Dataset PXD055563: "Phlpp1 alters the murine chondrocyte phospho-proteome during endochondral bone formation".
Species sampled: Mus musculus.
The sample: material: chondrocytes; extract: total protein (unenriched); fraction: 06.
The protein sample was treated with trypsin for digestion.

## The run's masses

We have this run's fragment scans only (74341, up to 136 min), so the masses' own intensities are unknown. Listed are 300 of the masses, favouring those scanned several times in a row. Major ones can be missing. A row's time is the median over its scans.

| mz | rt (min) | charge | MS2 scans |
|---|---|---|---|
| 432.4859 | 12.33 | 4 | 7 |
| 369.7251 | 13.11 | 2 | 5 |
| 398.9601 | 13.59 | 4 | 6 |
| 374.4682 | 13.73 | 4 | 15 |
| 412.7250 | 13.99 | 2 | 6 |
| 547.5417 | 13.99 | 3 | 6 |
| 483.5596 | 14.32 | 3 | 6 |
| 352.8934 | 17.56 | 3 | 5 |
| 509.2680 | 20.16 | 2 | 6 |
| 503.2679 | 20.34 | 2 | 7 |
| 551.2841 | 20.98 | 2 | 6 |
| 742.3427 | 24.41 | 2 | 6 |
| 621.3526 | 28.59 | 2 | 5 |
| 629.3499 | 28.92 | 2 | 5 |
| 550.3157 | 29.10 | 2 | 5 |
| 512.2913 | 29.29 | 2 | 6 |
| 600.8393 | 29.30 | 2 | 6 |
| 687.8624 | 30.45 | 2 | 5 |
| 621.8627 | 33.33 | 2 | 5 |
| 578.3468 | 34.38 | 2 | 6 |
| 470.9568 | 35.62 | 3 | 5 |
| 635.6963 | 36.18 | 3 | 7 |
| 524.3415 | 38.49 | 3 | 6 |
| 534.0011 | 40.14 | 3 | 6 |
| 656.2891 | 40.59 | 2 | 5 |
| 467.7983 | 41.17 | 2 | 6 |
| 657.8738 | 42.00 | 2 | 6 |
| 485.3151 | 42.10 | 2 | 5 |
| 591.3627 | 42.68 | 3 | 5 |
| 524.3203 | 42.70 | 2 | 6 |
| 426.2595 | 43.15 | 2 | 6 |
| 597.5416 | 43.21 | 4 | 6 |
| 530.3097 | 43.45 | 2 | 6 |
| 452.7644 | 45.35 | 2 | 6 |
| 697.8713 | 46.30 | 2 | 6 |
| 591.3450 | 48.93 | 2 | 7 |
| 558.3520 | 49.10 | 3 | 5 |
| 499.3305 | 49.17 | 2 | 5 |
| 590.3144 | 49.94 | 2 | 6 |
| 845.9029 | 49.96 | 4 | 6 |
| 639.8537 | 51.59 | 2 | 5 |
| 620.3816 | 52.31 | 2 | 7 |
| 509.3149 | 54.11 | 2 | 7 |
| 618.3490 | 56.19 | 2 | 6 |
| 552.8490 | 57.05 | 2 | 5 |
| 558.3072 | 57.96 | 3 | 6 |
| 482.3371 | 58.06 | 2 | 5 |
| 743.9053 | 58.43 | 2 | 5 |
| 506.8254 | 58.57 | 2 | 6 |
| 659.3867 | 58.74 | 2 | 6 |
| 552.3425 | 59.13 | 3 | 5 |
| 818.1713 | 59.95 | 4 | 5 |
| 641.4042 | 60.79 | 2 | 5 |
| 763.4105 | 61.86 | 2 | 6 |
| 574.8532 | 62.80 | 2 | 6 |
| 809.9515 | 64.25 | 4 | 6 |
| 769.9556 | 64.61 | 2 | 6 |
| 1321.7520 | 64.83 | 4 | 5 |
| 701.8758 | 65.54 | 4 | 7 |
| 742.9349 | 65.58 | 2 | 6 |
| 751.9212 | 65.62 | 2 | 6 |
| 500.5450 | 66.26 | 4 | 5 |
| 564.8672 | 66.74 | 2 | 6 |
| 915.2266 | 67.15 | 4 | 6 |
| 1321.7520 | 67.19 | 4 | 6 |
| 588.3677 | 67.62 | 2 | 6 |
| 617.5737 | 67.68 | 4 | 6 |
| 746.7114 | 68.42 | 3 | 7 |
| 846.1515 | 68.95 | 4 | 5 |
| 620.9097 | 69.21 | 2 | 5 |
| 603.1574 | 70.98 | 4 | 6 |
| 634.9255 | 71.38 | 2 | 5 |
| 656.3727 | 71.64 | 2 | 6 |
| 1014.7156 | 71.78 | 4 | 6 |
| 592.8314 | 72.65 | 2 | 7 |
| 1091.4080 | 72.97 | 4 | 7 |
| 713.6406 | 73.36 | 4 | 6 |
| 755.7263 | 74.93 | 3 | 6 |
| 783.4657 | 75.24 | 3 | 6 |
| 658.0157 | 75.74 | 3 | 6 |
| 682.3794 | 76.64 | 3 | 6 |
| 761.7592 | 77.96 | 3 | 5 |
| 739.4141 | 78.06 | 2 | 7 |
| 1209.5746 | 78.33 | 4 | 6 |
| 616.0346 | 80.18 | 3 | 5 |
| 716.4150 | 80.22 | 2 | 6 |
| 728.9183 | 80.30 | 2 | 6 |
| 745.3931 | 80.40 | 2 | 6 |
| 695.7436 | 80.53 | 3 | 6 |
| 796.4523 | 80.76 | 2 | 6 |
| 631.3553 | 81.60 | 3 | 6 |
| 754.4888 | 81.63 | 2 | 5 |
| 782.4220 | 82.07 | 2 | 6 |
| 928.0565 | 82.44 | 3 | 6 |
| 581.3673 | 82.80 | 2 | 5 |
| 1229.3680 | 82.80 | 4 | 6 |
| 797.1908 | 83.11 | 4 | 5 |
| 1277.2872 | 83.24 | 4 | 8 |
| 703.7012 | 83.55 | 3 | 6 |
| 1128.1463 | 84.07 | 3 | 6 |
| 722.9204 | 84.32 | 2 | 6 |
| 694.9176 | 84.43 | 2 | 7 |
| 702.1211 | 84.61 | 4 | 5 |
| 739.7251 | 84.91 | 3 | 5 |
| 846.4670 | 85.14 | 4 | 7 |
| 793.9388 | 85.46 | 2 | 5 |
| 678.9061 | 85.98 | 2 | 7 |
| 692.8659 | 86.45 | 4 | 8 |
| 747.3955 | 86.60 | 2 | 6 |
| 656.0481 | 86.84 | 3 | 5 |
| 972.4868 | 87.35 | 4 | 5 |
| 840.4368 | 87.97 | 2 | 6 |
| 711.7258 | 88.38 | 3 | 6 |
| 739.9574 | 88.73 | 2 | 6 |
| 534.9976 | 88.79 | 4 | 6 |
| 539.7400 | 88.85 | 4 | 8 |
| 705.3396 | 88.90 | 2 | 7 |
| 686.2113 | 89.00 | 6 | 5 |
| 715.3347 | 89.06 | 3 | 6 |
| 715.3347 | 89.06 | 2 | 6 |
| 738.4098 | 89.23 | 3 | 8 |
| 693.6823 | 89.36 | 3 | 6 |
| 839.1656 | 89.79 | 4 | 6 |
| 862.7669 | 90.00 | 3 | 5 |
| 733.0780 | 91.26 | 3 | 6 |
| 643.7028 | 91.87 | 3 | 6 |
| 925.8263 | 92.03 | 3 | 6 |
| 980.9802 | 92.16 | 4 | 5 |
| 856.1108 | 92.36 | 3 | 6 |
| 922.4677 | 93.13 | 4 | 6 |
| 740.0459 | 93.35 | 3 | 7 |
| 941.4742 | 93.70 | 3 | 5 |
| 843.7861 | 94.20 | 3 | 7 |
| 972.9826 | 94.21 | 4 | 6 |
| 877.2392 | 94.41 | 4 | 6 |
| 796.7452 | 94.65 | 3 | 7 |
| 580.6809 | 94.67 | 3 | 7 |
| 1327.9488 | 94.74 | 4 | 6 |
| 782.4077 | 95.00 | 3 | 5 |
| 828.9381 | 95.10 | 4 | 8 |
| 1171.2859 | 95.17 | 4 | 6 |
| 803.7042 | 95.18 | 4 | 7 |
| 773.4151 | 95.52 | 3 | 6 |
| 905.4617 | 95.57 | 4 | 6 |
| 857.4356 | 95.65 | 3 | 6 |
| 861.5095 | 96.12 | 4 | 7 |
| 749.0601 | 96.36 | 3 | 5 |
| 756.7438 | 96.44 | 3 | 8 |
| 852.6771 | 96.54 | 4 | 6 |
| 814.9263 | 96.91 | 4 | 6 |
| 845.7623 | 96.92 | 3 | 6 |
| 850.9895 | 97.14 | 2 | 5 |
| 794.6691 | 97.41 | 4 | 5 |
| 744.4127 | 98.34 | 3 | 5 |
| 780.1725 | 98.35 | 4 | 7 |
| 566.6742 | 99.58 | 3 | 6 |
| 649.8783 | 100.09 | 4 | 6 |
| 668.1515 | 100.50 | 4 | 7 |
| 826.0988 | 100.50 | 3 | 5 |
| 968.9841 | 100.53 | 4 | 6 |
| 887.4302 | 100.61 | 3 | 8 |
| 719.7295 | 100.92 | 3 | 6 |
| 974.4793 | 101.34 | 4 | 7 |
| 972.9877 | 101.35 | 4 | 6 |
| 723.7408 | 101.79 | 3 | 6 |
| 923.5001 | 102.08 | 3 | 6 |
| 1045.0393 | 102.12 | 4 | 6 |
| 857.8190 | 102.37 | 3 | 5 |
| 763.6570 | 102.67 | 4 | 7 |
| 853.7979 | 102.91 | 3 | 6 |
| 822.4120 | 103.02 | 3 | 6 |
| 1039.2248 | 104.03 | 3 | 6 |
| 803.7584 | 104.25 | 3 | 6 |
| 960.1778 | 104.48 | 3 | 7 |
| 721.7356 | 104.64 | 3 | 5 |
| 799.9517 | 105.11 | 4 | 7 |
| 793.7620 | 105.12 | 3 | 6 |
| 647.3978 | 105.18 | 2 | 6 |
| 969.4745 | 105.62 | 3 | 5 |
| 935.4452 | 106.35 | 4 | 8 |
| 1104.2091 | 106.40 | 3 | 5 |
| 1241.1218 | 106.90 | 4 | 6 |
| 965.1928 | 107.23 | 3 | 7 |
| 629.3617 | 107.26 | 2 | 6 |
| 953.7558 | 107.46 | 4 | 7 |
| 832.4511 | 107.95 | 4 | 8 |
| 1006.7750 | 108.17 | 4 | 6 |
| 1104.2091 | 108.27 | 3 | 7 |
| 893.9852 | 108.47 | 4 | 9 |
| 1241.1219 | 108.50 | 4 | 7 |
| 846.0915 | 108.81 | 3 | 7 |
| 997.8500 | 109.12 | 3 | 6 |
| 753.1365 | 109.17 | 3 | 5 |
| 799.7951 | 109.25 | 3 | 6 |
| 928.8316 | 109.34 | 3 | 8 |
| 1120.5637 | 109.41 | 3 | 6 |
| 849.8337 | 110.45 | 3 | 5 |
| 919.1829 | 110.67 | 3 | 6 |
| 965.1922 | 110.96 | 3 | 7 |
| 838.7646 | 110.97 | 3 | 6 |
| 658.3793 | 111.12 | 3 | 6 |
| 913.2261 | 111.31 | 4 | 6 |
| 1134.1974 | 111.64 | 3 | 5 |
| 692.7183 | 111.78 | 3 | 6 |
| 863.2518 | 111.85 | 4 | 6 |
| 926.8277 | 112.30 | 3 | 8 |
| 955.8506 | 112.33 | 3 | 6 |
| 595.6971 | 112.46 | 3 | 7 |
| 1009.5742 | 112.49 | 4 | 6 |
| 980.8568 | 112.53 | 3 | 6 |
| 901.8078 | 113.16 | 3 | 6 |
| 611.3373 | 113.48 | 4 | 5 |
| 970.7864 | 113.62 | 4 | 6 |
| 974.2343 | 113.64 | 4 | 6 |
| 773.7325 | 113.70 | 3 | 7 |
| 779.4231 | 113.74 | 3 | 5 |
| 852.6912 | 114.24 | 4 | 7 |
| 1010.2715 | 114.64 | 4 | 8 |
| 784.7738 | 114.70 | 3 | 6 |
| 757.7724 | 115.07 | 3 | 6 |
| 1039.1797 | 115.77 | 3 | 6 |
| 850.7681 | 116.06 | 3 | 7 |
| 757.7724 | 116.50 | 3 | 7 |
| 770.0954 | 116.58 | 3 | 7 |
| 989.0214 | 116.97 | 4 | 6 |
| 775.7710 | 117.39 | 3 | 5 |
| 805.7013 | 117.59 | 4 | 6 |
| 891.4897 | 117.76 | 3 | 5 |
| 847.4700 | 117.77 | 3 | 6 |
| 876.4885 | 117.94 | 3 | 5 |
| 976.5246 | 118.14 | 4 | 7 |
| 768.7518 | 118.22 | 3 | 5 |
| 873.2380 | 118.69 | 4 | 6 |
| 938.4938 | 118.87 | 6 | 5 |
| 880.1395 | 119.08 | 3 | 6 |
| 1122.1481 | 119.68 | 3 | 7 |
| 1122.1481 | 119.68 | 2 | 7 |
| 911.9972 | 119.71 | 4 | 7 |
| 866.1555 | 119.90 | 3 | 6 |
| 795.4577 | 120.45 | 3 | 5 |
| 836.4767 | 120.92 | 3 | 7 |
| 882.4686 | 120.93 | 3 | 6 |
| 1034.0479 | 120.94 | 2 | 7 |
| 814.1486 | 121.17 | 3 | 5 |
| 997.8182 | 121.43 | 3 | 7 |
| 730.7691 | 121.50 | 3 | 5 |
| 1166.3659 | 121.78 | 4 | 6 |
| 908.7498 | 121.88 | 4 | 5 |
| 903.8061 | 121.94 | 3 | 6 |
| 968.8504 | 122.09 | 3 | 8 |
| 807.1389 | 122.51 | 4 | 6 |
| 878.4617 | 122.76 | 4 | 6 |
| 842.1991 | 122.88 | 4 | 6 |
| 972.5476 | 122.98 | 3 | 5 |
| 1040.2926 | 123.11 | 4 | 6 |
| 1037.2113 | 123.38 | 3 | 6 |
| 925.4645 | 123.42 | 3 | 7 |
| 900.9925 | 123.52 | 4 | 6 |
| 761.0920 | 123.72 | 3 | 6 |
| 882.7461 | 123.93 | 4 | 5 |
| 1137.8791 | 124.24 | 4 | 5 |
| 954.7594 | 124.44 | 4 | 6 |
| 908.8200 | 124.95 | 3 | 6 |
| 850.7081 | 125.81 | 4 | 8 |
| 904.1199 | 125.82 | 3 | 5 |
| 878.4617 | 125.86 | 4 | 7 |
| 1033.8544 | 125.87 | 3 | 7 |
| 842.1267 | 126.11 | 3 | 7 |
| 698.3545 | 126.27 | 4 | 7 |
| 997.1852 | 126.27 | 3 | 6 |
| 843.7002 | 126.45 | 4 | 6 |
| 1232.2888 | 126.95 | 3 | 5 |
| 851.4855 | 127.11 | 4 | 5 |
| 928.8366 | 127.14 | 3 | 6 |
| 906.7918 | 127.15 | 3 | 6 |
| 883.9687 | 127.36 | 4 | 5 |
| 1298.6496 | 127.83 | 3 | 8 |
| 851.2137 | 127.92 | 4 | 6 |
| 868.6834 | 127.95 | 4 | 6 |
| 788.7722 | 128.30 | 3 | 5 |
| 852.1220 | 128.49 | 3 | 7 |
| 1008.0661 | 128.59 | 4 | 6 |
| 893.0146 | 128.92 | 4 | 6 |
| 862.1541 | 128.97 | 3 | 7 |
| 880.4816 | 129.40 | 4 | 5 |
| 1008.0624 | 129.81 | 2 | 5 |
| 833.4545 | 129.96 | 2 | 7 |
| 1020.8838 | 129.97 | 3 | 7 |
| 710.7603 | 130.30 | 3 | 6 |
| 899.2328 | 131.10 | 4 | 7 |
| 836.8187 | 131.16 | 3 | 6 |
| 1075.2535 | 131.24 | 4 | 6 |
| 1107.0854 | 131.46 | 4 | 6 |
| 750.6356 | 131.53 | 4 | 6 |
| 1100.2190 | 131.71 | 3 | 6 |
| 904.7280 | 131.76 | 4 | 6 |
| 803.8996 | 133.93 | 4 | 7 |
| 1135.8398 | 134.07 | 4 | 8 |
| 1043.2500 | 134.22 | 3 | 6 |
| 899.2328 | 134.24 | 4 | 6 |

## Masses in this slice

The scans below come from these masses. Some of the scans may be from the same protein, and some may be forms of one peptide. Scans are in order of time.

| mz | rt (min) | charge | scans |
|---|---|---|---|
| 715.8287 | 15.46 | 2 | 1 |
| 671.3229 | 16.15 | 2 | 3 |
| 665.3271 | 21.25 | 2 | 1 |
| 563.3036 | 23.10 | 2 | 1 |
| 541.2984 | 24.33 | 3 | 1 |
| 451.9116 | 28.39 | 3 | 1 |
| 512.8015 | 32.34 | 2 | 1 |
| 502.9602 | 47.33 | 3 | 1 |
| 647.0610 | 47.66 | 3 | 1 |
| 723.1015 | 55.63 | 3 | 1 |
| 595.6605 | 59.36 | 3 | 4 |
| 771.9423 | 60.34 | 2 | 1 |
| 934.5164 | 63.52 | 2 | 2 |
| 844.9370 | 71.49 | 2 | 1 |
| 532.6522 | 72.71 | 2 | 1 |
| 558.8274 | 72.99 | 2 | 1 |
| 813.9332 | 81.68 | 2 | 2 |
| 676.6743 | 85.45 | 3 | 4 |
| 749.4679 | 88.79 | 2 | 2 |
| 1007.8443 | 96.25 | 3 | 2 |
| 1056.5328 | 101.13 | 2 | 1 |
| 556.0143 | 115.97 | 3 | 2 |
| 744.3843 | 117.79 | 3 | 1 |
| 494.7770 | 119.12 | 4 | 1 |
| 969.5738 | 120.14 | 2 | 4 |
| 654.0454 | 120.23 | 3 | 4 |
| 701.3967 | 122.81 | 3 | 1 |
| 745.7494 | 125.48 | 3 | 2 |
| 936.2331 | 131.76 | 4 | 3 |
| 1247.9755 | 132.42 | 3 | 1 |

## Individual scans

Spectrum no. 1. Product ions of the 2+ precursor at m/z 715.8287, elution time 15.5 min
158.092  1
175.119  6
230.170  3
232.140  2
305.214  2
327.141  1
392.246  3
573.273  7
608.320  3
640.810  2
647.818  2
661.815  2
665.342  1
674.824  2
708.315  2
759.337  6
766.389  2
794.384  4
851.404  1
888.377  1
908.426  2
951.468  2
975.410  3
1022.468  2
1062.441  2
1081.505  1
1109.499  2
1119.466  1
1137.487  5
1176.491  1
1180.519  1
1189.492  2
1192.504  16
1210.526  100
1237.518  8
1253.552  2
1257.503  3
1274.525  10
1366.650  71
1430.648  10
Call: [TMTpro]-SSEGEGGNSM[Oxidation]R
Probability correct: 0.90
Source protein: 55 kDa erythrocyte membrane protein (Mpp1, P70290)
Fragment annotation: 175.119 is y1, 392.246 is b1, 608.320 is b3, 665.342 is b4, 794.384 is b5, 851.404 is b6, 908.426 is b7, 1022.468 is b8, 1109.499 is b9, 158.092 is y1-NH3, 573.273 is y6-CH4SO, 759.337 is y8-CH4SO, 888.377 is y9-CH4SO, 975.410 is y10-CH4SO, 766.389 is a5, 1081.505 is a9, 1430.648 is prec, 305.214 is intact tag

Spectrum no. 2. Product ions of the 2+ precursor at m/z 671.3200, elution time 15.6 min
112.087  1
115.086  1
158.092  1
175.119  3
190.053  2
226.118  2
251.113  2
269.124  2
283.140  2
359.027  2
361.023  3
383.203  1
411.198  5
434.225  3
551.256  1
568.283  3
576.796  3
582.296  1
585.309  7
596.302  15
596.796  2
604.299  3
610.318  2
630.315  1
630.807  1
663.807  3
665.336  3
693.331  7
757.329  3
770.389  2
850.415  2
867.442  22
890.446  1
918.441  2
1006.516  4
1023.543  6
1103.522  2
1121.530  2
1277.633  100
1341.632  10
Call: [Acetyl]-M[Oxidation]ERPGQPQQGR
Probability correct: 0.99
Source protein: FHF complex subunit HOOK interacting protein 2A (Fhip2a, A0AA74KTG1)
Fragment annotation: 175.119 is y1, 585.309 is y5, 770.389 is y7, 867.442 is y8, 434.225 is y8++, 1023.543 is y9, 576.796 is y10++, 190.053 is b1, 757.329 is b6, 158.092 is y1-NH3, 568.283 is y5-NH3, 850.415 is y8-NH3, 1006.516 is y9-NH3, 411.198 is b3-CH4SO, 693.331 is b6-CH4SO, 918.441 is b8-CH4SO, 1103.522 is b10-CH4SO, 1341.632 is prec, 283.140 is int. PGQ, 383.203 is int. ERP, 112.087 is Imm-R-NH3

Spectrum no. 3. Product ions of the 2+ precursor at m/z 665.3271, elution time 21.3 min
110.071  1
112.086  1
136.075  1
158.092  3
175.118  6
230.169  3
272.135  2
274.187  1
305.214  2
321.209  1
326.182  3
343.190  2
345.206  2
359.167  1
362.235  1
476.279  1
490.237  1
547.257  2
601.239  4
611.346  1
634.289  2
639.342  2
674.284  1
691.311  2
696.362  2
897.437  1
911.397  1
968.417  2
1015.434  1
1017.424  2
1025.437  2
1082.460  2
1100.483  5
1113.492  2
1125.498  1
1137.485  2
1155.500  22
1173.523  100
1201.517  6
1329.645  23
Call: [TMTpro]-GGGYGSGGGSGGR
Probability correct: 0.90
Source protein: Keratin, type II cytoskeletal 2 epidermal (KRT2, P35908, Homo sapiens) (or a close relative), a common contaminant
Fragment annotation: 175.118 is y1, 490.237 is y6, 547.257 is y7, 634.289 is y8, 691.311 is y9, 911.397 is y11, 968.417 is y12, 362.235 is b1, 476.279 is b3, 639.342 is b4, 696.362 is b5, 897.437 is b8, 158.092 is y1-NH3, 272.135 is y3-NH3, 359.167 is y4-NH3, 674.284 is y9-NH3, 611.346 is a4, 1329.645 is prec, 112.086 is Imm-R-NH3, 136.075 is Imm-Y, 305.214 is intact tag

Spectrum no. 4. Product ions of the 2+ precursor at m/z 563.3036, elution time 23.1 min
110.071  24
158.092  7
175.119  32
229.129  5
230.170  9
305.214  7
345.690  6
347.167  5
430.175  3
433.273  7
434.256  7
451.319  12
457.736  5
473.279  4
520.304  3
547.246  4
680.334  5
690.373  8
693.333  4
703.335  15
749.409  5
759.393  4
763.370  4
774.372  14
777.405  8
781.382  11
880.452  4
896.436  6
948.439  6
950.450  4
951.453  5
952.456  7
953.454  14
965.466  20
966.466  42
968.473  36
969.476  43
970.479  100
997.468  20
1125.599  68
Call: [TMTpro]-QSC[Carbamidomethyl]TVAR
Probability correct: 0.90
Source protein: 55 kDa erythrocyte membrane protein (Mpp1, P70290)
Fragment annotation: 175.119 is y1, 693.333 is y6, 347.167 is y6++, 433.273 is b1, 520.304 is b2, 680.334 is b3, 781.382 is b4, 880.452 is b5, 158.092 is y1-NH3, 229.129 is y2-NH3, 763.370 is b4-H2O, 1125.599 is prec, 305.214 is intact tag

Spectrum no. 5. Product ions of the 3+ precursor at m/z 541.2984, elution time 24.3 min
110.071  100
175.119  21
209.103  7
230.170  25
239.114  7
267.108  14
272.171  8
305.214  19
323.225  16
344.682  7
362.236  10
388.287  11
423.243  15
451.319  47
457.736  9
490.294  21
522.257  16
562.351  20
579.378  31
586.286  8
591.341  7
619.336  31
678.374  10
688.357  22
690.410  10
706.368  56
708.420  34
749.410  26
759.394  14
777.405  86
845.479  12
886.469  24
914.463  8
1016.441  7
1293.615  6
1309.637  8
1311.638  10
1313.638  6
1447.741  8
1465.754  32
Call: [TMTpro]-GQESAHEQK[TMTpro]
Probability correct: 0.99
Source protein: Ribonuclease H1 (Rnaseh1, O70338)
Fragment annotation: 451.319 is y1, 579.378 is y2, 708.420 is y3, 845.479 is y4, 423.243 is y4++, 362.236 is b1, 490.294 is b2, 619.336 is b3, 706.368 is b4, 777.405 is b5, 914.463 is b6, 457.736 is b6++, 522.257 is b7++, 586.286 is b8++, 562.351 is y2-NH3, 690.410 is y3-H2O, 688.357 is b4-H2O, 759.394 is b5-H2O, 591.341 is a3, 678.374 is a4, 749.410 is a5, 886.469 is a6, 209.103 is int. AH, 239.114 is int. HE-CO, 267.108 is int. HE, 110.071 is Imm-H, 305.214 is intact tag

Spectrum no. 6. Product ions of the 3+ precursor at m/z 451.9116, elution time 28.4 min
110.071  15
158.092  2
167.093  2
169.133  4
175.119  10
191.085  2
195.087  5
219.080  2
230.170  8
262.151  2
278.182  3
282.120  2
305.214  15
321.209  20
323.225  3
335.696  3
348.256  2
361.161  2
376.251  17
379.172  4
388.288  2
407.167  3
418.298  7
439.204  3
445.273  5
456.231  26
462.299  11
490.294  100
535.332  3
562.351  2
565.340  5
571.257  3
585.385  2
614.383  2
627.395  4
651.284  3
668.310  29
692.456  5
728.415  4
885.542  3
Call: [TMTpro]-ANPVPDGHSR
Probability correct: 0.99
Source protein: Endothelin-converting enzyme 1 (Ece1, Q4PZA2)
Fragment annotation: 175.119 is y1, 262.151 is y2, 456.231 is y4, 571.257 is y5, 668.310 is y6, 376.251 is b1, 490.294 is b2, 158.092 is y1-NH3, 439.204 is y4-NH3, 651.284 is y6-NH3, 348.256 is a1, 462.299 is a2, 167.093 is int. GH-CO, 195.087 is int. GH, 282.120 is int. GHS, 407.167 is int. PDGH, 110.071 is Imm-H, 305.214 is intact tag

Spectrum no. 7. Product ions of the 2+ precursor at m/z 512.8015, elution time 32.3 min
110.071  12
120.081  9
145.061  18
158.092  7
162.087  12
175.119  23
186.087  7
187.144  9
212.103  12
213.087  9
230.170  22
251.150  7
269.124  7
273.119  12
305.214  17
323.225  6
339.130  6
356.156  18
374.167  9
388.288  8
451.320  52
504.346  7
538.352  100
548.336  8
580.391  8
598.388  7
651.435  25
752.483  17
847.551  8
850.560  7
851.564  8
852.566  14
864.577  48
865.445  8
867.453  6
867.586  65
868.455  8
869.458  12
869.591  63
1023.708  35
Call: SGQTLSK[TMTpro]
Probability correct: 0.99
Source protein: Proteoglycan 4 (Prg4, Q9JM99)
Fragment annotation: 451.320 is y1, 538.352 is y2, 651.435 is y3, 752.483 is y4, 145.061 is b2, 273.119 is b3, 374.167 is b4, 356.156 is b4-H2O, 305.214 is intact tag

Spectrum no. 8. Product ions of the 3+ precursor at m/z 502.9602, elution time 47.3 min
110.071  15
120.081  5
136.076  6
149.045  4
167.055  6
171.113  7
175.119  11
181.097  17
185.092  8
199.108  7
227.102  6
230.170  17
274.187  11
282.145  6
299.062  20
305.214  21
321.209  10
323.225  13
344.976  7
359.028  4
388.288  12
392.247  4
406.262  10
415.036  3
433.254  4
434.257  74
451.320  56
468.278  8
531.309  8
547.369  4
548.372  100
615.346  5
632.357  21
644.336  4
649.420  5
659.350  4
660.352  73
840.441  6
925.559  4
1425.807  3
Call: [TMTpro]-EPEPTTPK[TMTpro]
Probability correct: 0.99
Source protein: Proteoglycan 4 (Prg4, Q9JM99)
Fragment annotation: 451.320 is y1, 548.372 is y2, 649.420 is y3, 434.257 is b1, 531.309 is b2, 660.352 is b3, 840.441 is b5-H2O, 406.262 is a1, 632.357 is a3, 171.113 is int. PT-CO, 181.097 is int. PT-H2O, 199.108 is int. PT, 227.102 is int. PE, 305.214 is intact tag

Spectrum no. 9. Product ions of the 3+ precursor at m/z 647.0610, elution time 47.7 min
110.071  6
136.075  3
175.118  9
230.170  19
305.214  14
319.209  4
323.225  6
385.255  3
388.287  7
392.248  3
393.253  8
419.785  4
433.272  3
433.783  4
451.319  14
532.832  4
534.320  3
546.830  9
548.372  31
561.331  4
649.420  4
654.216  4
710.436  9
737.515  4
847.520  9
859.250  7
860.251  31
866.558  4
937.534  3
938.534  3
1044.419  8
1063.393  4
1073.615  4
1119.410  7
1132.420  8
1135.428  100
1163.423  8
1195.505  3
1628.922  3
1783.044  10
Against scan 8, the neutral mass is about 432.30 Da heavier. The peaks in common include scan 8's y1, y2 and y3. Moved by the same mass: that scan's b1 to 866.558 (b2 here).
Call: [TMTpro]-K[TMTpro]EPEPTTPK[TMTpro]
Probability correct: 0.99
Source protein: Proteoglycan 4 (Prg4, Q9JM99)
Fragment annotation: 451.319 is y1, 548.372 is y2, 649.420 is y3, 847.520 is y5, 1073.615 is y7, 737.515 is b1, 866.558 is b2, 433.783 is b2++, 546.830 is b4++, 305.214 is intact tag

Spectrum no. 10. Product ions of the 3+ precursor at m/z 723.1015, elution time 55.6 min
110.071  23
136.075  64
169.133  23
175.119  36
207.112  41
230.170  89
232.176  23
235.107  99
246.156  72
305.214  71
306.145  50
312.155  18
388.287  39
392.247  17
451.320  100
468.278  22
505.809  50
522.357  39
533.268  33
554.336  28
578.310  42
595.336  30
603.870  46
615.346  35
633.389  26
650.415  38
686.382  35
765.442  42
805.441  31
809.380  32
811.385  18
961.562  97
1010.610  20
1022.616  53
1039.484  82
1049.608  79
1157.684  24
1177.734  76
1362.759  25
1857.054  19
Call: [TMTpro]-SGEK[TMTpro]PVPVDQAK[TMTpro]
Probability correct: 0.99
Source protein: Mediator of RNA polymerase II transcription subunit 6 (Med6, Q921D4)
Fragment annotation: 451.320 is y1, 522.357 is y2, 650.415 is y3, 765.442 is y4, 961.562 is y6, 1157.684 is y8, 392.247 is b1, 578.310 is b3, 1010.610 is b4, 505.809 is b4++, 554.336 is b5++, 603.870 is b6++, 633.389 is y3-NH3, 312.155 is int. PVD, 305.214 is intact tag

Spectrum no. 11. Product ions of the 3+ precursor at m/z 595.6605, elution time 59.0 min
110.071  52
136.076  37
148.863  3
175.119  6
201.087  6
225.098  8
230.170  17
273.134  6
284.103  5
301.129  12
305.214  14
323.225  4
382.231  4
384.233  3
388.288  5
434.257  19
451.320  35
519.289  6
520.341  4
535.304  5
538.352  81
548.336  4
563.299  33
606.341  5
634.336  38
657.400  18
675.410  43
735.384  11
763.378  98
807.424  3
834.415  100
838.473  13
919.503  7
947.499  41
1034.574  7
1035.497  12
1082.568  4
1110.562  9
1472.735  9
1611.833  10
Call: [TMTpro]-EEAEALYHSK[TMTpro]
Probability correct: 0.99
Source protein: Keratin, type II cytoskeletal 2 epidermal (KRT2, P35908, Homo sapiens) (or a close relative), a common contaminant
Fragment annotation: 451.320 is y1, 538.352 is y2, 675.410 is y3, 838.473 is y4, 434.257 is b1, 563.299 is b2, 634.336 is b3, 763.378 is b4, 834.415 is b5, 947.499 is b6, 1110.562 is b7, 520.341 is y2-H2O, 657.400 is y3-H2O, 535.304 is a2, 606.341 is a3, 735.384 is a4, 919.503 is a6, 1082.568 is a7, 201.087 is int. EA, 225.098 is int. HS, 273.134 is int. YH-CO, 301.129 is int. YH, 110.071 is Imm-H, 136.076 is Imm-Y, 305.214 is intact tag

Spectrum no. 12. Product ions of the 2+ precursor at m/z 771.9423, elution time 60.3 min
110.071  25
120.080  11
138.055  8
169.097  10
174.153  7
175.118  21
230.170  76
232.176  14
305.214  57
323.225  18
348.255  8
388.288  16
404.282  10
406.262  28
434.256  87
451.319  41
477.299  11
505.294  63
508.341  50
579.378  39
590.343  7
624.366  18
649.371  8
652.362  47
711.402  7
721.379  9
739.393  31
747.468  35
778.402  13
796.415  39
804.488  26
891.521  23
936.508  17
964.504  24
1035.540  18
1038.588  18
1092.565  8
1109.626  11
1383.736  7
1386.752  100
Call: [TMTpro]-EAFSGPAAGK[TMTpro]
Probability correct: 0.99
Source protein: Uncharacterized protein FLJ45252 homolog (Q6PIU9)
Fragment annotation: 451.319 is y1, 508.341 is y2, 579.378 is y3, 747.468 is y5, 804.488 is y6, 891.521 is y7, 1038.588 is y8, 1109.626 is y9, 434.256 is b1, 505.294 is b2, 652.362 is b3, 739.393 is b4, 796.415 is b5, 964.504 is b7, 1035.540 is b8, 1092.565 is b9, 721.379 is b4-H2O, 778.402 is b5-H2O, 406.262 is a1, 477.299 is a2, 624.366 is a3, 711.402 is a4, 936.508 is a7, 169.097 is int. PA, 120.080 is Imm-F, 305.214 is intact tag

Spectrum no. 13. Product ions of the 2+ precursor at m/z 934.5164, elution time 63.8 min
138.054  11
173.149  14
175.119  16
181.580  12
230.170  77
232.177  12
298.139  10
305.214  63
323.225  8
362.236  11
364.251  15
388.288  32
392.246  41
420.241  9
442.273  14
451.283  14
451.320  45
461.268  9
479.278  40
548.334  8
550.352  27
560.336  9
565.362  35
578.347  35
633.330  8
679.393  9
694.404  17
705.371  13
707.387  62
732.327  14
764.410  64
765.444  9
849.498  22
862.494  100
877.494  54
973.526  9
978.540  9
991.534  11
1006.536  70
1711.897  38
Call: [TMTpro]-SSVEGLEPAENK[TMTpro]
Probability correct: 0.99
Source protein: Signal recognition particle 14 kDa protein (Srp14, P16254)
Fragment annotation: 451.320 is y1, 565.362 is y2, 694.404 is y3, 765.444 is y4, 862.494 is y5, 991.534 is y6, 392.246 is b1, 479.278 is b2, 578.347 is b3, 707.387 is b4, 764.410 is b5, 877.494 is b6, 1006.536 is b7, 548.334 is y2-NH3, 973.526 is y6-H2O, 461.268 is b2-H2O, 560.336 is b3-H2O, 364.251 is a1, 451.283 is a2, 550.352 is a3, 679.393 is a4, 849.498 is a6, 978.540 is a7, 298.139 is int. EPA, 305.214 is intact tag

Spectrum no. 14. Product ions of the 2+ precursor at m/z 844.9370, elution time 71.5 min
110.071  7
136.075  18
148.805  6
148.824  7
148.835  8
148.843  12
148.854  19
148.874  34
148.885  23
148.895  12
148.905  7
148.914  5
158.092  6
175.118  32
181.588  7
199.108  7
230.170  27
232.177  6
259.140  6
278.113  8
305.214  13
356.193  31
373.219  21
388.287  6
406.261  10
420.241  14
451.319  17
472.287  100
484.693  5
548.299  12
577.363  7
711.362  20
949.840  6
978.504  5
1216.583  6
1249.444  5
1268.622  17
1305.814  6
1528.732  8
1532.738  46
Call: [TMTpro]-DQYYNIDVPTR selected as M+1
Probability correct: 0.99
Source protein: Proteoglycan 4 (Prg4, Q9JM99)
Fragment annotation: 175.118 is y1, 373.219 is y3, 472.287 is y4, 1268.622 is y10, 420.241 is b1, 548.299 is b2, 711.362 is b3, 1216.583 is b7, 158.092 is y1-NH3, 259.140 is y2-NH3, 356.193 is y3-NH3, 199.108 is int. PT, 278.113 is int. YN, 136.075 is Imm-Y, 305.214 is intact tag

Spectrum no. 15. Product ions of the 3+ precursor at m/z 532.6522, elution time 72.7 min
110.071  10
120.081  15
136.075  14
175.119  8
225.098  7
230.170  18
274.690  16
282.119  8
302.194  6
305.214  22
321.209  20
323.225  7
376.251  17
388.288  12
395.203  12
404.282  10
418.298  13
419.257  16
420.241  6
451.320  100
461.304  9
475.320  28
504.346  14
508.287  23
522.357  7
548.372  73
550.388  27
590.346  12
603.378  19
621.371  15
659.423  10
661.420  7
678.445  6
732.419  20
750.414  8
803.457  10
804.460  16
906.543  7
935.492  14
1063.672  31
Call: SHGLLIEQGIPK[TMTpro]
Probability correct: 0.99
Source protein: Cytosolic 5'-nucleotidase 3A (Nt5c3a, Q9D020)
Fragment annotation: 451.320 is y1, 548.372 is y2, 274.690 is y2++, 225.098 is b2, 282.119 is b3, 395.203 is b4, 508.287 is b5, 621.371 is b6, 750.414 is b7, 935.492 is b9, 110.071 is Imm-H, 305.214 is intact tag

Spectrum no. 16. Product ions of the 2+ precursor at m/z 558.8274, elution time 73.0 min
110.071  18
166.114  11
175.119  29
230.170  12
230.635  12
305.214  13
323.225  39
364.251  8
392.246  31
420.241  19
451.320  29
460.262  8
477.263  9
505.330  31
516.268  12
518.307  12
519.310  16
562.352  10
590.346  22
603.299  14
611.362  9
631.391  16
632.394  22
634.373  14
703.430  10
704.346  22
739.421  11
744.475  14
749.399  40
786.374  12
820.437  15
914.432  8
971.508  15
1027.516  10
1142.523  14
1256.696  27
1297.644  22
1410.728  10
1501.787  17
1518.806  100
Call: no confident match

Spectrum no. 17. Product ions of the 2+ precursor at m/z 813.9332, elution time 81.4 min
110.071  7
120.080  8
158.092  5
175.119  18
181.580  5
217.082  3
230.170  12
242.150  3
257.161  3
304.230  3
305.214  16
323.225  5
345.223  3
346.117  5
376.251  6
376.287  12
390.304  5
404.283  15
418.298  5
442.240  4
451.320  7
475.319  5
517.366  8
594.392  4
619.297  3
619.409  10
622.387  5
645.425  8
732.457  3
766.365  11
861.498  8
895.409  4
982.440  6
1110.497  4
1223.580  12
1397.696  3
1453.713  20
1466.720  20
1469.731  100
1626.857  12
Call: [TMTpro]-VLQSEFC[Carbamidomethyl]NAVR
Probability correct: 0.99
Source protein: Protein lin-7 homolog C (Lin7c, O88952)
Fragment annotation: 175.119 is y1, 345.223 is y3, 619.297 is y5, 766.365 is y6, 895.409 is y7, 982.440 is y8, 1110.497 is y9, 1223.580 is y10, 404.283 is b1, 517.366 is b2, 645.425 is b3, 732.457 is b4, 861.498 is b5, 158.092 is y1-NH3, 257.161 is y2-NH3, 442.240 is y4-NH3, 376.287 is a1, 1626.857 is prec, 346.117 is int. C[Carbamidomethyl]NA, 120.080 is Imm-F, 305.214 is intact tag

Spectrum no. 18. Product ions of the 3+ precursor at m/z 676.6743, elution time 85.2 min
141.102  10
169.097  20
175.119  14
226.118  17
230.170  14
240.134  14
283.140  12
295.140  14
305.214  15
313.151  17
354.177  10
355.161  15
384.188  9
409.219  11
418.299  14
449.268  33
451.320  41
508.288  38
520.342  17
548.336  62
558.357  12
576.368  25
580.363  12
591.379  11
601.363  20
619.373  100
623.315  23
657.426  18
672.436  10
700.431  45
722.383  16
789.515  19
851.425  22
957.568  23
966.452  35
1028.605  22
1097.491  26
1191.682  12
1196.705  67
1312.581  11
Call: [TMTpro]-GSVAPSQMDEVDVFSR
Probability correct: 0.99
Source protein: Uncharacterized protein FLJ45252 homolog (Q6PIU9)
Fragment annotation: 175.119 is y1, 409.219 is y3, 508.288 is y4, 623.315 is y5, 722.383 is y6, 851.425 is y7, 966.452 is y8, 1097.491 is y9, 1312.581 is y11, 449.268 is b2, 548.336 is b3, 619.373 is b4, 601.363 is b4-H2O, 520.342 is a3, 591.379 is a4, 141.102 is int. AP-CO, 169.097 is int. AP, 295.140 is int. PSQ-H2O, 313.151 is int. PSQ, 384.188 is int. APSQ, 305.214 is intact tag

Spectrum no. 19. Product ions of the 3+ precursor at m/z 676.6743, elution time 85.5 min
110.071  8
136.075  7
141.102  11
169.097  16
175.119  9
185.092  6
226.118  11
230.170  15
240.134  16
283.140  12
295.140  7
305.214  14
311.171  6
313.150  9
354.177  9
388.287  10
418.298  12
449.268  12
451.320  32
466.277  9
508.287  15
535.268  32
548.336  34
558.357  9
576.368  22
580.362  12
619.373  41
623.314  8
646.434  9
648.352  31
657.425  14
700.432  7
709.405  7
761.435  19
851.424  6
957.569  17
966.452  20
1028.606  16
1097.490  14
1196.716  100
Same precursor as scan 18 and at about the same time. Recurring here: scan 18's b3, b4, y1, y4, y5, y7, y8 and y9.
Call: [TMTpro]-GSVAPSQMDEVDVFSR
Probability correct: 0.99
Source protein: Uncharacterized protein FLJ45252 homolog (Q6PIU9)
Fragment annotation: 175.119 is y1, 508.287 is y4, 623.314 is y5, 851.424 is y7, 966.452 is y8, 1097.490 is y9, 449.268 is b2, 548.336 is b3, 619.373 is b4, 295.140 is int. PSQ-H2O, 313.150 is int. PSQ, 305.214 is intact tag

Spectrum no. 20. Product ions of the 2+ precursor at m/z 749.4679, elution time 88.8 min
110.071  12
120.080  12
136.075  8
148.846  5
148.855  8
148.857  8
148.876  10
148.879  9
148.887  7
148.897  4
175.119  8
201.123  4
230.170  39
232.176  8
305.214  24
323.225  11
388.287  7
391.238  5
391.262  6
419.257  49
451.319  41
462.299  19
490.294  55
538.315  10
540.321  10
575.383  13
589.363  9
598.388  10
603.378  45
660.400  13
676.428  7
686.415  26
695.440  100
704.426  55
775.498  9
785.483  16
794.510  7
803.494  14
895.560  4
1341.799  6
Call: [TMTpro]-NAITVPFK[TMTpro]
Probability correct: 0.99
Source protein: Transcriptional regulator protein Pur-beta (Purb, O35295)
Fragment annotation: 451.319 is y1, 598.388 is y2, 695.440 is y3, 794.510 is y4, 895.560 is y5, 419.257 is b1, 490.294 is b2, 603.378 is b3, 704.426 is b4, 803.494 is b5, 686.415 is b4-H2O, 785.483 is b5-H2O, 391.262 is a1, 462.299 is a2, 575.383 is a3, 676.428 is a4, 775.498 is a5, 201.123 is int. TV, 120.080 is Imm-F, 305.214 is intact tag

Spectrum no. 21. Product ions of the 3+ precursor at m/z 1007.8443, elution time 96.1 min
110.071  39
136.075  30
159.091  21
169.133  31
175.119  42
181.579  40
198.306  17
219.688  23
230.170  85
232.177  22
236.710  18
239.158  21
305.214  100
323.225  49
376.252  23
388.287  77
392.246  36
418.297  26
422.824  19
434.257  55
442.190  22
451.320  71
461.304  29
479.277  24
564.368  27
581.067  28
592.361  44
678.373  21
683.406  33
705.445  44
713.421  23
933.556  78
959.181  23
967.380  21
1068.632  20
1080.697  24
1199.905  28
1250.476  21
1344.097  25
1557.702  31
Call: no peptide assigned

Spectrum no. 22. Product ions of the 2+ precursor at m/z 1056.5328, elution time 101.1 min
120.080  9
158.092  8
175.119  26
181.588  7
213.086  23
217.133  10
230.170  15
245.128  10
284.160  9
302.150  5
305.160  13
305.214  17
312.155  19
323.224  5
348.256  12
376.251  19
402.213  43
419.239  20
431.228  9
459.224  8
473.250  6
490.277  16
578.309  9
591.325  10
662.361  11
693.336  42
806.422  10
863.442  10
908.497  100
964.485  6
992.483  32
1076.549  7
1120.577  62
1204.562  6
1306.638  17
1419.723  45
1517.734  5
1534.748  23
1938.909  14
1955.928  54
Call: [TMTpro]-ASDDLGEPDVFATAPFR
Probability correct: 0.99
Source protein: Uncharacterized protein FLJ45252 homolog (Q6PIU9)
Fragment annotation: 175.119 is y1, 419.239 is y3, 490.277 is y4, 591.325 is y5, 662.361 is y6, 908.497 is y8, 1120.577 is y10, 1306.638 is y12, 1419.723 is y13, 1534.748 is y14, 376.251 is b1, 578.309 is b3, 693.336 is b4, 806.422 is b5, 863.442 is b6, 992.483 is b7, 1204.562 is b9, 158.092 is y1-NH3, 305.160 is y2-NH3, 402.213 is y3-NH3, 473.250 is y4-NH3, 1517.734 is y14-NH3, 348.256 is a1, 964.485 is a7, 213.086 is int. PD, 217.133 is int. PF-CO, 245.128 is int. PF, 312.155 is int. PDV, 459.224 is int. PDVF, 120.080 is Imm-F, 305.214 is intact tag

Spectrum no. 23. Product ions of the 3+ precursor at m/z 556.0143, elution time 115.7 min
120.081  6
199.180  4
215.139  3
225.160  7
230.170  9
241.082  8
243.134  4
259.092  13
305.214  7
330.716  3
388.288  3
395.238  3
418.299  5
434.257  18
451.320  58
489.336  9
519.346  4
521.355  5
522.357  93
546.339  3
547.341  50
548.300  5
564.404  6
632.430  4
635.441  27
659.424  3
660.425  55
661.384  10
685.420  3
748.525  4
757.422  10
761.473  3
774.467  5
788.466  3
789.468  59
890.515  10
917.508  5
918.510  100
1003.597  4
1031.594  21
Call: [TMTpro]-ELIEELIAK[TMTpro]
Probability correct: 0.99
Source protein: Nucleolar protein 14 (Nop14, Q8R3N1)
Fragment annotation: 451.320 is y1, 522.357 is y2, 635.441 is y3, 748.525 is y4, 434.257 is b1, 547.341 is b2, 660.425 is b3, 789.468 is b4, 918.510 is b5, 1031.594 is b6, 519.346 is a2, 632.430 is a3, 761.473 is a4, 890.515 is a5, 1003.597 is a6, 215.139 is int. IE-CO, 241.082 is int. EE-H2O, 243.134 is int. IE, 259.092 is int. EE, 305.214 is intact tag

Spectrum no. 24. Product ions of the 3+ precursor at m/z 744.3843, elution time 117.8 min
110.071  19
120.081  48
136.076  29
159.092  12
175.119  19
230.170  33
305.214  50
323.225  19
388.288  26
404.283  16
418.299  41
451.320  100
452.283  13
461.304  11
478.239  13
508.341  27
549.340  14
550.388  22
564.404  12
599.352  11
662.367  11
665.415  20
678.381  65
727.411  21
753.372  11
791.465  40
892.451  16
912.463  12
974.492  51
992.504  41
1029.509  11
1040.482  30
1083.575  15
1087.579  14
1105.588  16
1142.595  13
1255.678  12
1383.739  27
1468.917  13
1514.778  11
Call: [TMTpro]-MLEILDTAGTEQFTAMR
Probability correct: 0.90
Source protein: Ras-related protein Rap-1A (Rap1a, P62835) (or a close relative)
Fragment annotation: 175.119 is y1, 478.239 is y4, 753.372 is y6, 1040.482 is y9, 549.340 is b2, 678.381 is b3, 791.465 is b4, 120.081 is Imm-F, 305.214 is intact tag

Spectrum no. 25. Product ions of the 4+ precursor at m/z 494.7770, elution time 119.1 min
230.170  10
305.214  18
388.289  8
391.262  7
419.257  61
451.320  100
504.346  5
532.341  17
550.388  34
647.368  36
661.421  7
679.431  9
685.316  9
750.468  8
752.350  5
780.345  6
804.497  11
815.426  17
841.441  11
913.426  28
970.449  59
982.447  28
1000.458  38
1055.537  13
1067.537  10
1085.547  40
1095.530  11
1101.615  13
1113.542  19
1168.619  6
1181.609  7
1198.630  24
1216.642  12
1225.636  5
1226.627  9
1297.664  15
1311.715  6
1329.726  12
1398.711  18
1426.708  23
Call: [TMTpro]-NLDLDSIIAEVK[TMTpro] plus a calcium ion in place of two protons (+37.947 Da), site not determined
Probability correct: 0.90
Source protein: Keratin, type II cytoskeletal 2 epidermal (KRT2, P35908, Homo sapiens) (or a close relative), a common contaminant
Fragment annotation: 451.320 is y1, 550.388 is y2, 679.431 is y3, 750.468 is y4, 1216.642 is y8, 1329.726 is y9, 419.257 is b1, 532.341 is b2, 647.368 is b3, 913.426 is b5, 1000.458 is b6, 1113.542 is b7, 1226.627 is b8, 1297.664 is b9, 1426.708 is b10, 661.421 is y3-H2O, 1198.630 is y8-H2O, 1311.715 is y9-H2O, 982.447 is b6-H2O, 1095.530 is b7-H2O, 391.262 is a1, 504.346 is a2, 1085.547 is a7, 1398.711 is a10, 305.214 is intact tag

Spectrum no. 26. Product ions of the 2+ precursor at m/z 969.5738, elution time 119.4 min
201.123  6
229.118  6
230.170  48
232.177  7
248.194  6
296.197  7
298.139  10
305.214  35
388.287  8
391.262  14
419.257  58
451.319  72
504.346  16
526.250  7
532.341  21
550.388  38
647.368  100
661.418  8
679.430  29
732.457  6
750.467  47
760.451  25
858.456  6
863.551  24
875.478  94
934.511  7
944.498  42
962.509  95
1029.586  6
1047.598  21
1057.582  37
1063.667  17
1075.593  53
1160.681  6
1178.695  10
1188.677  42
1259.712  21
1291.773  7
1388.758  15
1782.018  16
Compared with scan 25, this peptide measures about 37.95 Da lighter. Shared peaks include that scan's b1, b2, b3, y1, y2, y3 and y4. Shifted by that mass: scan 25's b5 to 875.478, b6 to 962.509, b7 to 1075.593, b8 to 1188.677, b9 to 1259.712.
Call: [TMTpro]-NLDLDSIIAEVK[TMTpro]
Probability correct: 0.99
Source protein: Keratin, type II cytoskeletal 2 epidermal (KRT2, P35908, Homo sapiens) (or a close relative), a common contaminant
Fragment annotation: 451.319 is y1, 550.388 is y2, 679.430 is y3, 750.467 is y4, 863.551 is y5, 1063.667 is y7, 1178.695 is y8, 1291.773 is y9, 419.257 is b1, 532.341 is b2, 647.368 is b3, 760.451 is b4, 875.478 is b5, 962.509 is b6, 1075.593 is b7, 1188.677 is b8, 1259.712 is b9, 1388.758 is b10, 661.418 is y3-H2O, 732.457 is y4-H2O, 1160.681 is y8-H2O, 858.456 is b5-NH3, 944.498 is b6-H2O, 1057.582 is b7-H2O, 391.262 is a1, 504.346 is a2, 934.511 is a6, 1047.598 is a7, 201.123 is int. SI, 229.118 is int. LD, 305.214 is intact tag

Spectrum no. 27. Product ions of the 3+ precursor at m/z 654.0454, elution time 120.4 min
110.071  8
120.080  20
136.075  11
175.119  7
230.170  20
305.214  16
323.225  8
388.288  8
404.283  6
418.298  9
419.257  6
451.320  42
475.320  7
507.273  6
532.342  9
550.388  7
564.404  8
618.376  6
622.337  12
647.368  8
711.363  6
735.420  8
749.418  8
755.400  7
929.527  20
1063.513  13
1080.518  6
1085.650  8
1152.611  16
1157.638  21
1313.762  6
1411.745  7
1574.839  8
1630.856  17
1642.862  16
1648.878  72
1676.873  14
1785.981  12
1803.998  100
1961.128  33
Compared with scan 26, this peptide measures about 21.98 Da heavier. The peaks in common include scan 26's b1, b2, b3, y1 and y2. Shifted by that mass: scan 26's y7 to 1085.650, y9 to 1313.762.
Call: [TMTpro]-NLDLDSIIAEVK[TMTpro], carrying a sodium ion in place of a proton (+21.982 Da) at an undetermined site
Probability correct: 0.90
Source protein: Keratin, type II cytoskeletal 2 epidermal (KRT2, P35908, Homo sapiens) (or a close relative), a common contaminant
Fragment annotation: 451.320 is y1, 550.388 is y2, 1085.650 is y7, 1313.762 is y9, 419.257 is b1, 532.342 is b2, 647.368 is b3, 305.214 is intact tag

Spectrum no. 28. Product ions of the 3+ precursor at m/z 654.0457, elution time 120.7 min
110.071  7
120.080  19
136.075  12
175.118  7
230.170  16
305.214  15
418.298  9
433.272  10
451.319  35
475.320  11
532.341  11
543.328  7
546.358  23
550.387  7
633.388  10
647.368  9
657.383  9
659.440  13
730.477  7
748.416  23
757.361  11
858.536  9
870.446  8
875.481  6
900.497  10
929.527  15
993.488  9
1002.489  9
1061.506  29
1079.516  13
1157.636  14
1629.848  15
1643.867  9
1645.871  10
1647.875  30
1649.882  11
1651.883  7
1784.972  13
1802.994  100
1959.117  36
Call: no reliable match

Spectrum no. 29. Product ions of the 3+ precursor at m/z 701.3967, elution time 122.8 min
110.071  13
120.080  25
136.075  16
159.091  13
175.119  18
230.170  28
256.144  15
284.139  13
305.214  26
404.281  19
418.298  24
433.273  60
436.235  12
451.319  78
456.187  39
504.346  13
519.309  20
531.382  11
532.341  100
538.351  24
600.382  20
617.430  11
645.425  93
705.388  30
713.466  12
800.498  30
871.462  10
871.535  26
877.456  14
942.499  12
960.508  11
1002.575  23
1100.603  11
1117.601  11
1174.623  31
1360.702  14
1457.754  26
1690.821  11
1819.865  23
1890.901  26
Call: [TMTpro]-QVIPWGDMASLALLQR
Probability correct: 0.99
Source protein: Vacuolar protein sorting-associated protein 29 (Vps29, Q9QZ88)
Fragment annotation: 175.119 is y1, 600.382 is y5, 713.466 is y6, 800.498 is y7, 871.535 is y8, 1002.575 is y9, 1117.601 is y10, 1174.623 is y11, 1360.702 is y12, 1457.754 is y13, 433.273 is b1, 532.341 is b2, 645.425 is b3, 1100.603 is b7, 504.346 is a2, 617.430 is a3, 256.144 is int. PW-CO, 284.139 is int. PW, 456.187 is int. PWGD, 159.091 is Imm-W, 305.214 is intact tag

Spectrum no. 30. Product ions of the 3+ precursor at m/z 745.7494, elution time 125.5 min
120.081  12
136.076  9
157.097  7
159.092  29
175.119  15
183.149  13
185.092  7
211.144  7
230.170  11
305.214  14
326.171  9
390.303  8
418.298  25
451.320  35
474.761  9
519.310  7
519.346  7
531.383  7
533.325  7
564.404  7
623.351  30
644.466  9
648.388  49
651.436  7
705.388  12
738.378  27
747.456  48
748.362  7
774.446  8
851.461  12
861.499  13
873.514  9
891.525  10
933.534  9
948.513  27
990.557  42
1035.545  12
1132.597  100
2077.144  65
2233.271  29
Call: [TMTpro]-ITEVWGIPSPIDTVFTR
Probability correct: 0.99
Source protein: Proteoglycan 4 (Prg4, Q9JM99)
Fragment annotation: 175.119 is y1, 623.351 is y5, 738.378 is y6, 851.461 is y7, 948.513 is y8, 474.761 is y8++, 1035.545 is y9, 1132.597 is y10, 418.298 is b1, 519.346 is b2, 648.388 is b3, 747.456 is b4, 933.534 is b5, 990.557 is b6, 390.303 is a1, 157.097 is int. PS-CO, 183.149 is int. IP-CO, 185.092 is int. PS, 211.144 is int. IP, 326.171 is int. PID, 120.081 is Imm-F, 159.092 is Imm-W, 305.214 is intact tag

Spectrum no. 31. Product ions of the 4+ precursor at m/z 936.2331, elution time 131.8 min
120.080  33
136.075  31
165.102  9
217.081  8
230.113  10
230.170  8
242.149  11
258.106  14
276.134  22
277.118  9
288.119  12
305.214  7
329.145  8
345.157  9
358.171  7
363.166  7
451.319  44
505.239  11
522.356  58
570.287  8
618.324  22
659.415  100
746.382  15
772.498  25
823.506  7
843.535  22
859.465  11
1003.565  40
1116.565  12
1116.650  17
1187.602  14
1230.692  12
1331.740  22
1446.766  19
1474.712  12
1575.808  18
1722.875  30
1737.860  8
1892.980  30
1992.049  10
Call: FQSAAIGALQEASEAYLVGLFEDTNLC[Carbamidomethyl]AIHAK[TMTpro]
Probability correct: 0.99
Source protein: Histone H3.3 (H3-3a, P84244) (or a close relative)
Fragment annotation: 451.319 is y1, 522.356 is y2, 659.415 is y3, 772.498 is y4, 843.535 is y5, 1003.565 is y6, 1116.650 is y7, 1230.692 is y8, 1331.740 is y9, 1446.766 is y10, 1575.808 is y11, 1722.875 is y12, 1892.980 is y14, 1992.049 is y15, 276.134 is b2, 363.166 is b3, 505.239 is b5, 618.324 is b6, 746.382 is b8, 859.465 is b9, 1116.565 is b11, 1187.602 is b12, 1474.712 is b15, 345.157 is b3-H2O, 217.081 is int. SE, 230.113 is int. SAA, 242.149 is int. LQ, 258.106 is int. QE, 277.118 is int. FE, 288.119 is int. EAS, 329.145 is int. QEA, 358.171 is int. QSAA, 120.080 is Imm-F, 136.075 is Imm-Y, 305.214 is intact tag

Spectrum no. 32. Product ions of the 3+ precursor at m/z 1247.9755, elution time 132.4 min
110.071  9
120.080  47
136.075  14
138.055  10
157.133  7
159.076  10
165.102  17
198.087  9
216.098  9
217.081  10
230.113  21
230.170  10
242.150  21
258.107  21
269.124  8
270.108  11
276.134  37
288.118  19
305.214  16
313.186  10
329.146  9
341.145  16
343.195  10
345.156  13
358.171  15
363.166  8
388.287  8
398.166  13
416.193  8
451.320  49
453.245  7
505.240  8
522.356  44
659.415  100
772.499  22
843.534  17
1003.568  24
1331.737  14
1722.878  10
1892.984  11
The same neutral mass as scan 31, at another charge. The peaks in common include scan 31's y2, y3, y4, y5, y6, y9, y12 and y14.
Call: FQSAAIGALQEASEAYLVGLFEDTNLC[Carbamidomethyl]AIHAK[TMTpro]
Probability correct: 0.90
Source protein: Histone H3.3 (H3-3a, P84244) (or a close relative)
Fragment annotation: 451.320 is y1, 522.356 is y2, 659.415 is y3, 772.499 is y4, 843.534 is y5, 1003.568 is y6, 1331.737 is y9, 1722.878 is y12, 1892.984 is y14, 276.134 is b2, 363.166 is b3, 505.240 is b5, 345.156 is b3-H2O, 416.193 is b4-H2O, 159.076 is int. SA, 198.087 is int. QS-H2O, 216.098 is int. QS, 217.081 is int. SE, 230.113 is int. SAA, 242.150 is int. LQ, 258.107 is int. QE, 270.108 is int. EAS-H2O, 288.118 is int. EAS, 313.186 is int. ALQ, 329.146 is int. QEA, 343.195 is int. SAAI, 358.171 is int. QSAA, 110.071 is Imm-H, 120.080 is Imm-F, 136.075 is Imm-Y, 305.214 is intact tag

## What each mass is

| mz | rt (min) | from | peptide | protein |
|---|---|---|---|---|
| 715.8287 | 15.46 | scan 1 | [TMTpro]-SSEGEGGNSM[Oxidation]R | Mpp1 |
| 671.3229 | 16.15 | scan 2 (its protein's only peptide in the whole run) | [Acetyl]-M[Oxidation]ERPGQPQQGR | Fhip2a (rests on one peptide) |
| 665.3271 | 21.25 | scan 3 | [TMTpro]-GGGYGSGGGSGGR | KRT2 of Homo sapiens (or a close relative), a contaminant |
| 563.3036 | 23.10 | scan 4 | [TMTpro]-QSC[Carbamidomethyl]TVAR | Mpp1 |
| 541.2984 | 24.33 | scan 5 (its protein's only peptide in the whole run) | [TMTpro]-GQESAHEQK[TMTpro] | Rnaseh1 (rests on one peptide) |
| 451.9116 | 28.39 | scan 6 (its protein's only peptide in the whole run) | [TMTpro]-ANPVPDGHSR | Ece1 (rests on one peptide) |
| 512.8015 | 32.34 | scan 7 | SGQTLSK[TMTpro] | Prg4 |
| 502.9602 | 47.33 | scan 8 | [TMTpro]-EPEPTTPK[TMTpro] | Prg4 |
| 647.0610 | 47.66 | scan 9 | [TMTpro]-K[TMTpro]EPEPTTPK[TMTpro] | Prg4 |
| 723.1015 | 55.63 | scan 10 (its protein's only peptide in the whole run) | [TMTpro]-SGEK[TMTpro]PVPVDQAK[TMTpro] | Med6 (rests on one peptide) |
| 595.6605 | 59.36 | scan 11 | [TMTpro]-EEAEALYHSK[TMTpro] | KRT2 of Homo sapiens (or a close relative), a contaminant |
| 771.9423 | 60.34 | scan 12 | [TMTpro]-EAFSGPAAGK[TMTpro] | Uncharacterized protein FLJ45252 homolog (Q6PIU9) |
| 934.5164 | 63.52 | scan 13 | [TMTpro]-SSVEGLEPAENK[TMTpro] | Srp14 |
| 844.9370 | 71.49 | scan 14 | [TMTpro]-DQYYNIDVPTR selected as M+1 | Prg4 |
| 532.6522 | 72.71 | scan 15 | SHGLLIEQGIPK[TMTpro] | Nt5c3a |
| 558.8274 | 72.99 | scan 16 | unknown | - |
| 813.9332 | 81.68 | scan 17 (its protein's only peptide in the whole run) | [TMTpro]-VLQSEFC[Carbamidomethyl]NAVR | Lin7c (rests on one peptide) |
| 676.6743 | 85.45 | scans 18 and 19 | [TMTpro]-GSVAPSQMDEVDVFSR | Uncharacterized protein FLJ45252 homolog (Q6PIU9) |
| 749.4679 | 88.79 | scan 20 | [TMTpro]-NAITVPFK[TMTpro] | Purb |
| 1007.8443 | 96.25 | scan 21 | unknown | - |
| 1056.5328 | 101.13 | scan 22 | [TMTpro]-ASDDLGEPDVFATAPFR | Uncharacterized protein FLJ45252 homolog (Q6PIU9) |
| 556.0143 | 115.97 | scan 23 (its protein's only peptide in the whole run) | [TMTpro]-ELIEELIAK[TMTpro] | Nop14 (rests on one peptide) |
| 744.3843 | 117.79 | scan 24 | [TMTpro]-MLEILDTAGTEQFTAMR | Rap1a (or a close relative) |
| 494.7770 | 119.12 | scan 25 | [TMTpro]-NLDLDSIIAEVK[TMTpro] with a calcium ion in place of two protons (+37.947 Da) (unlocalised) | KRT2 of Homo sapiens (or a close relative), a contaminant |
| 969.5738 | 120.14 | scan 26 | [TMTpro]-NLDLDSIIAEVK[TMTpro] | KRT2 of Homo sapiens (or a close relative), a contaminant |
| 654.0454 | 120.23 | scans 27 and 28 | [TMTpro]-NLDLDSIIAEVK[TMTpro] with a sodium ion in place of a proton (+21.982 Da) (unlocalised) | KRT2 of Homo sapiens (or a close relative), a contaminant |
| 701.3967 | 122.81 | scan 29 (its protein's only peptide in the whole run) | [TMTpro]-QVIPWGDMASLALLQR | Vps29 (rests on one peptide) |
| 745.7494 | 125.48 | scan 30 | [TMTpro]-ITEVWGIPSPIDTVFTR | Prg4 |
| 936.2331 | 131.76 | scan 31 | FQSAAIGALQEASEAYLVGLFEDTNLC[Carbamidomethyl]AIHAK[TMTpro] | H3-3a (or a close relative) |
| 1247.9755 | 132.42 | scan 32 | FQSAAIGALQEASEAYLVGLFEDTNLC[Carbamidomethyl]AIHAK[TMTpro] | H3-3a (or a close relative) |

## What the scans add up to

- Scans 1 and 4: 2 peptides of 55 kDa erythrocyte membrane protein (Mpp1, P70290). These scans cover residues 5-15 and 92-98 of its 466 residues.
- Scans 3, 11, 25, 26 and 27: 3 peptides of Keratin, type II cytoskeletal 2 epidermal (KRT2, P35908, Homo sapiens), a common contaminant. These scans cover residues 342-353, 365-374 and 560-572 of its 639 residues.
- Scans 7, 8, 9, 14 and 30: 5 peptides of Proteoglycan 4 (Prg4, Q9JM99). These scans cover residues 372-380, 834-850, 1023-1033 and 1042-1048 of its 1054 residues.
- Scans 12, 18, 19 and 22: 3 peptides of Uncharacterized protein FLJ45252 homolog (Q6PIU9). These scans cover residues 114-130, 151-166 and 268-277 of its 354 residues.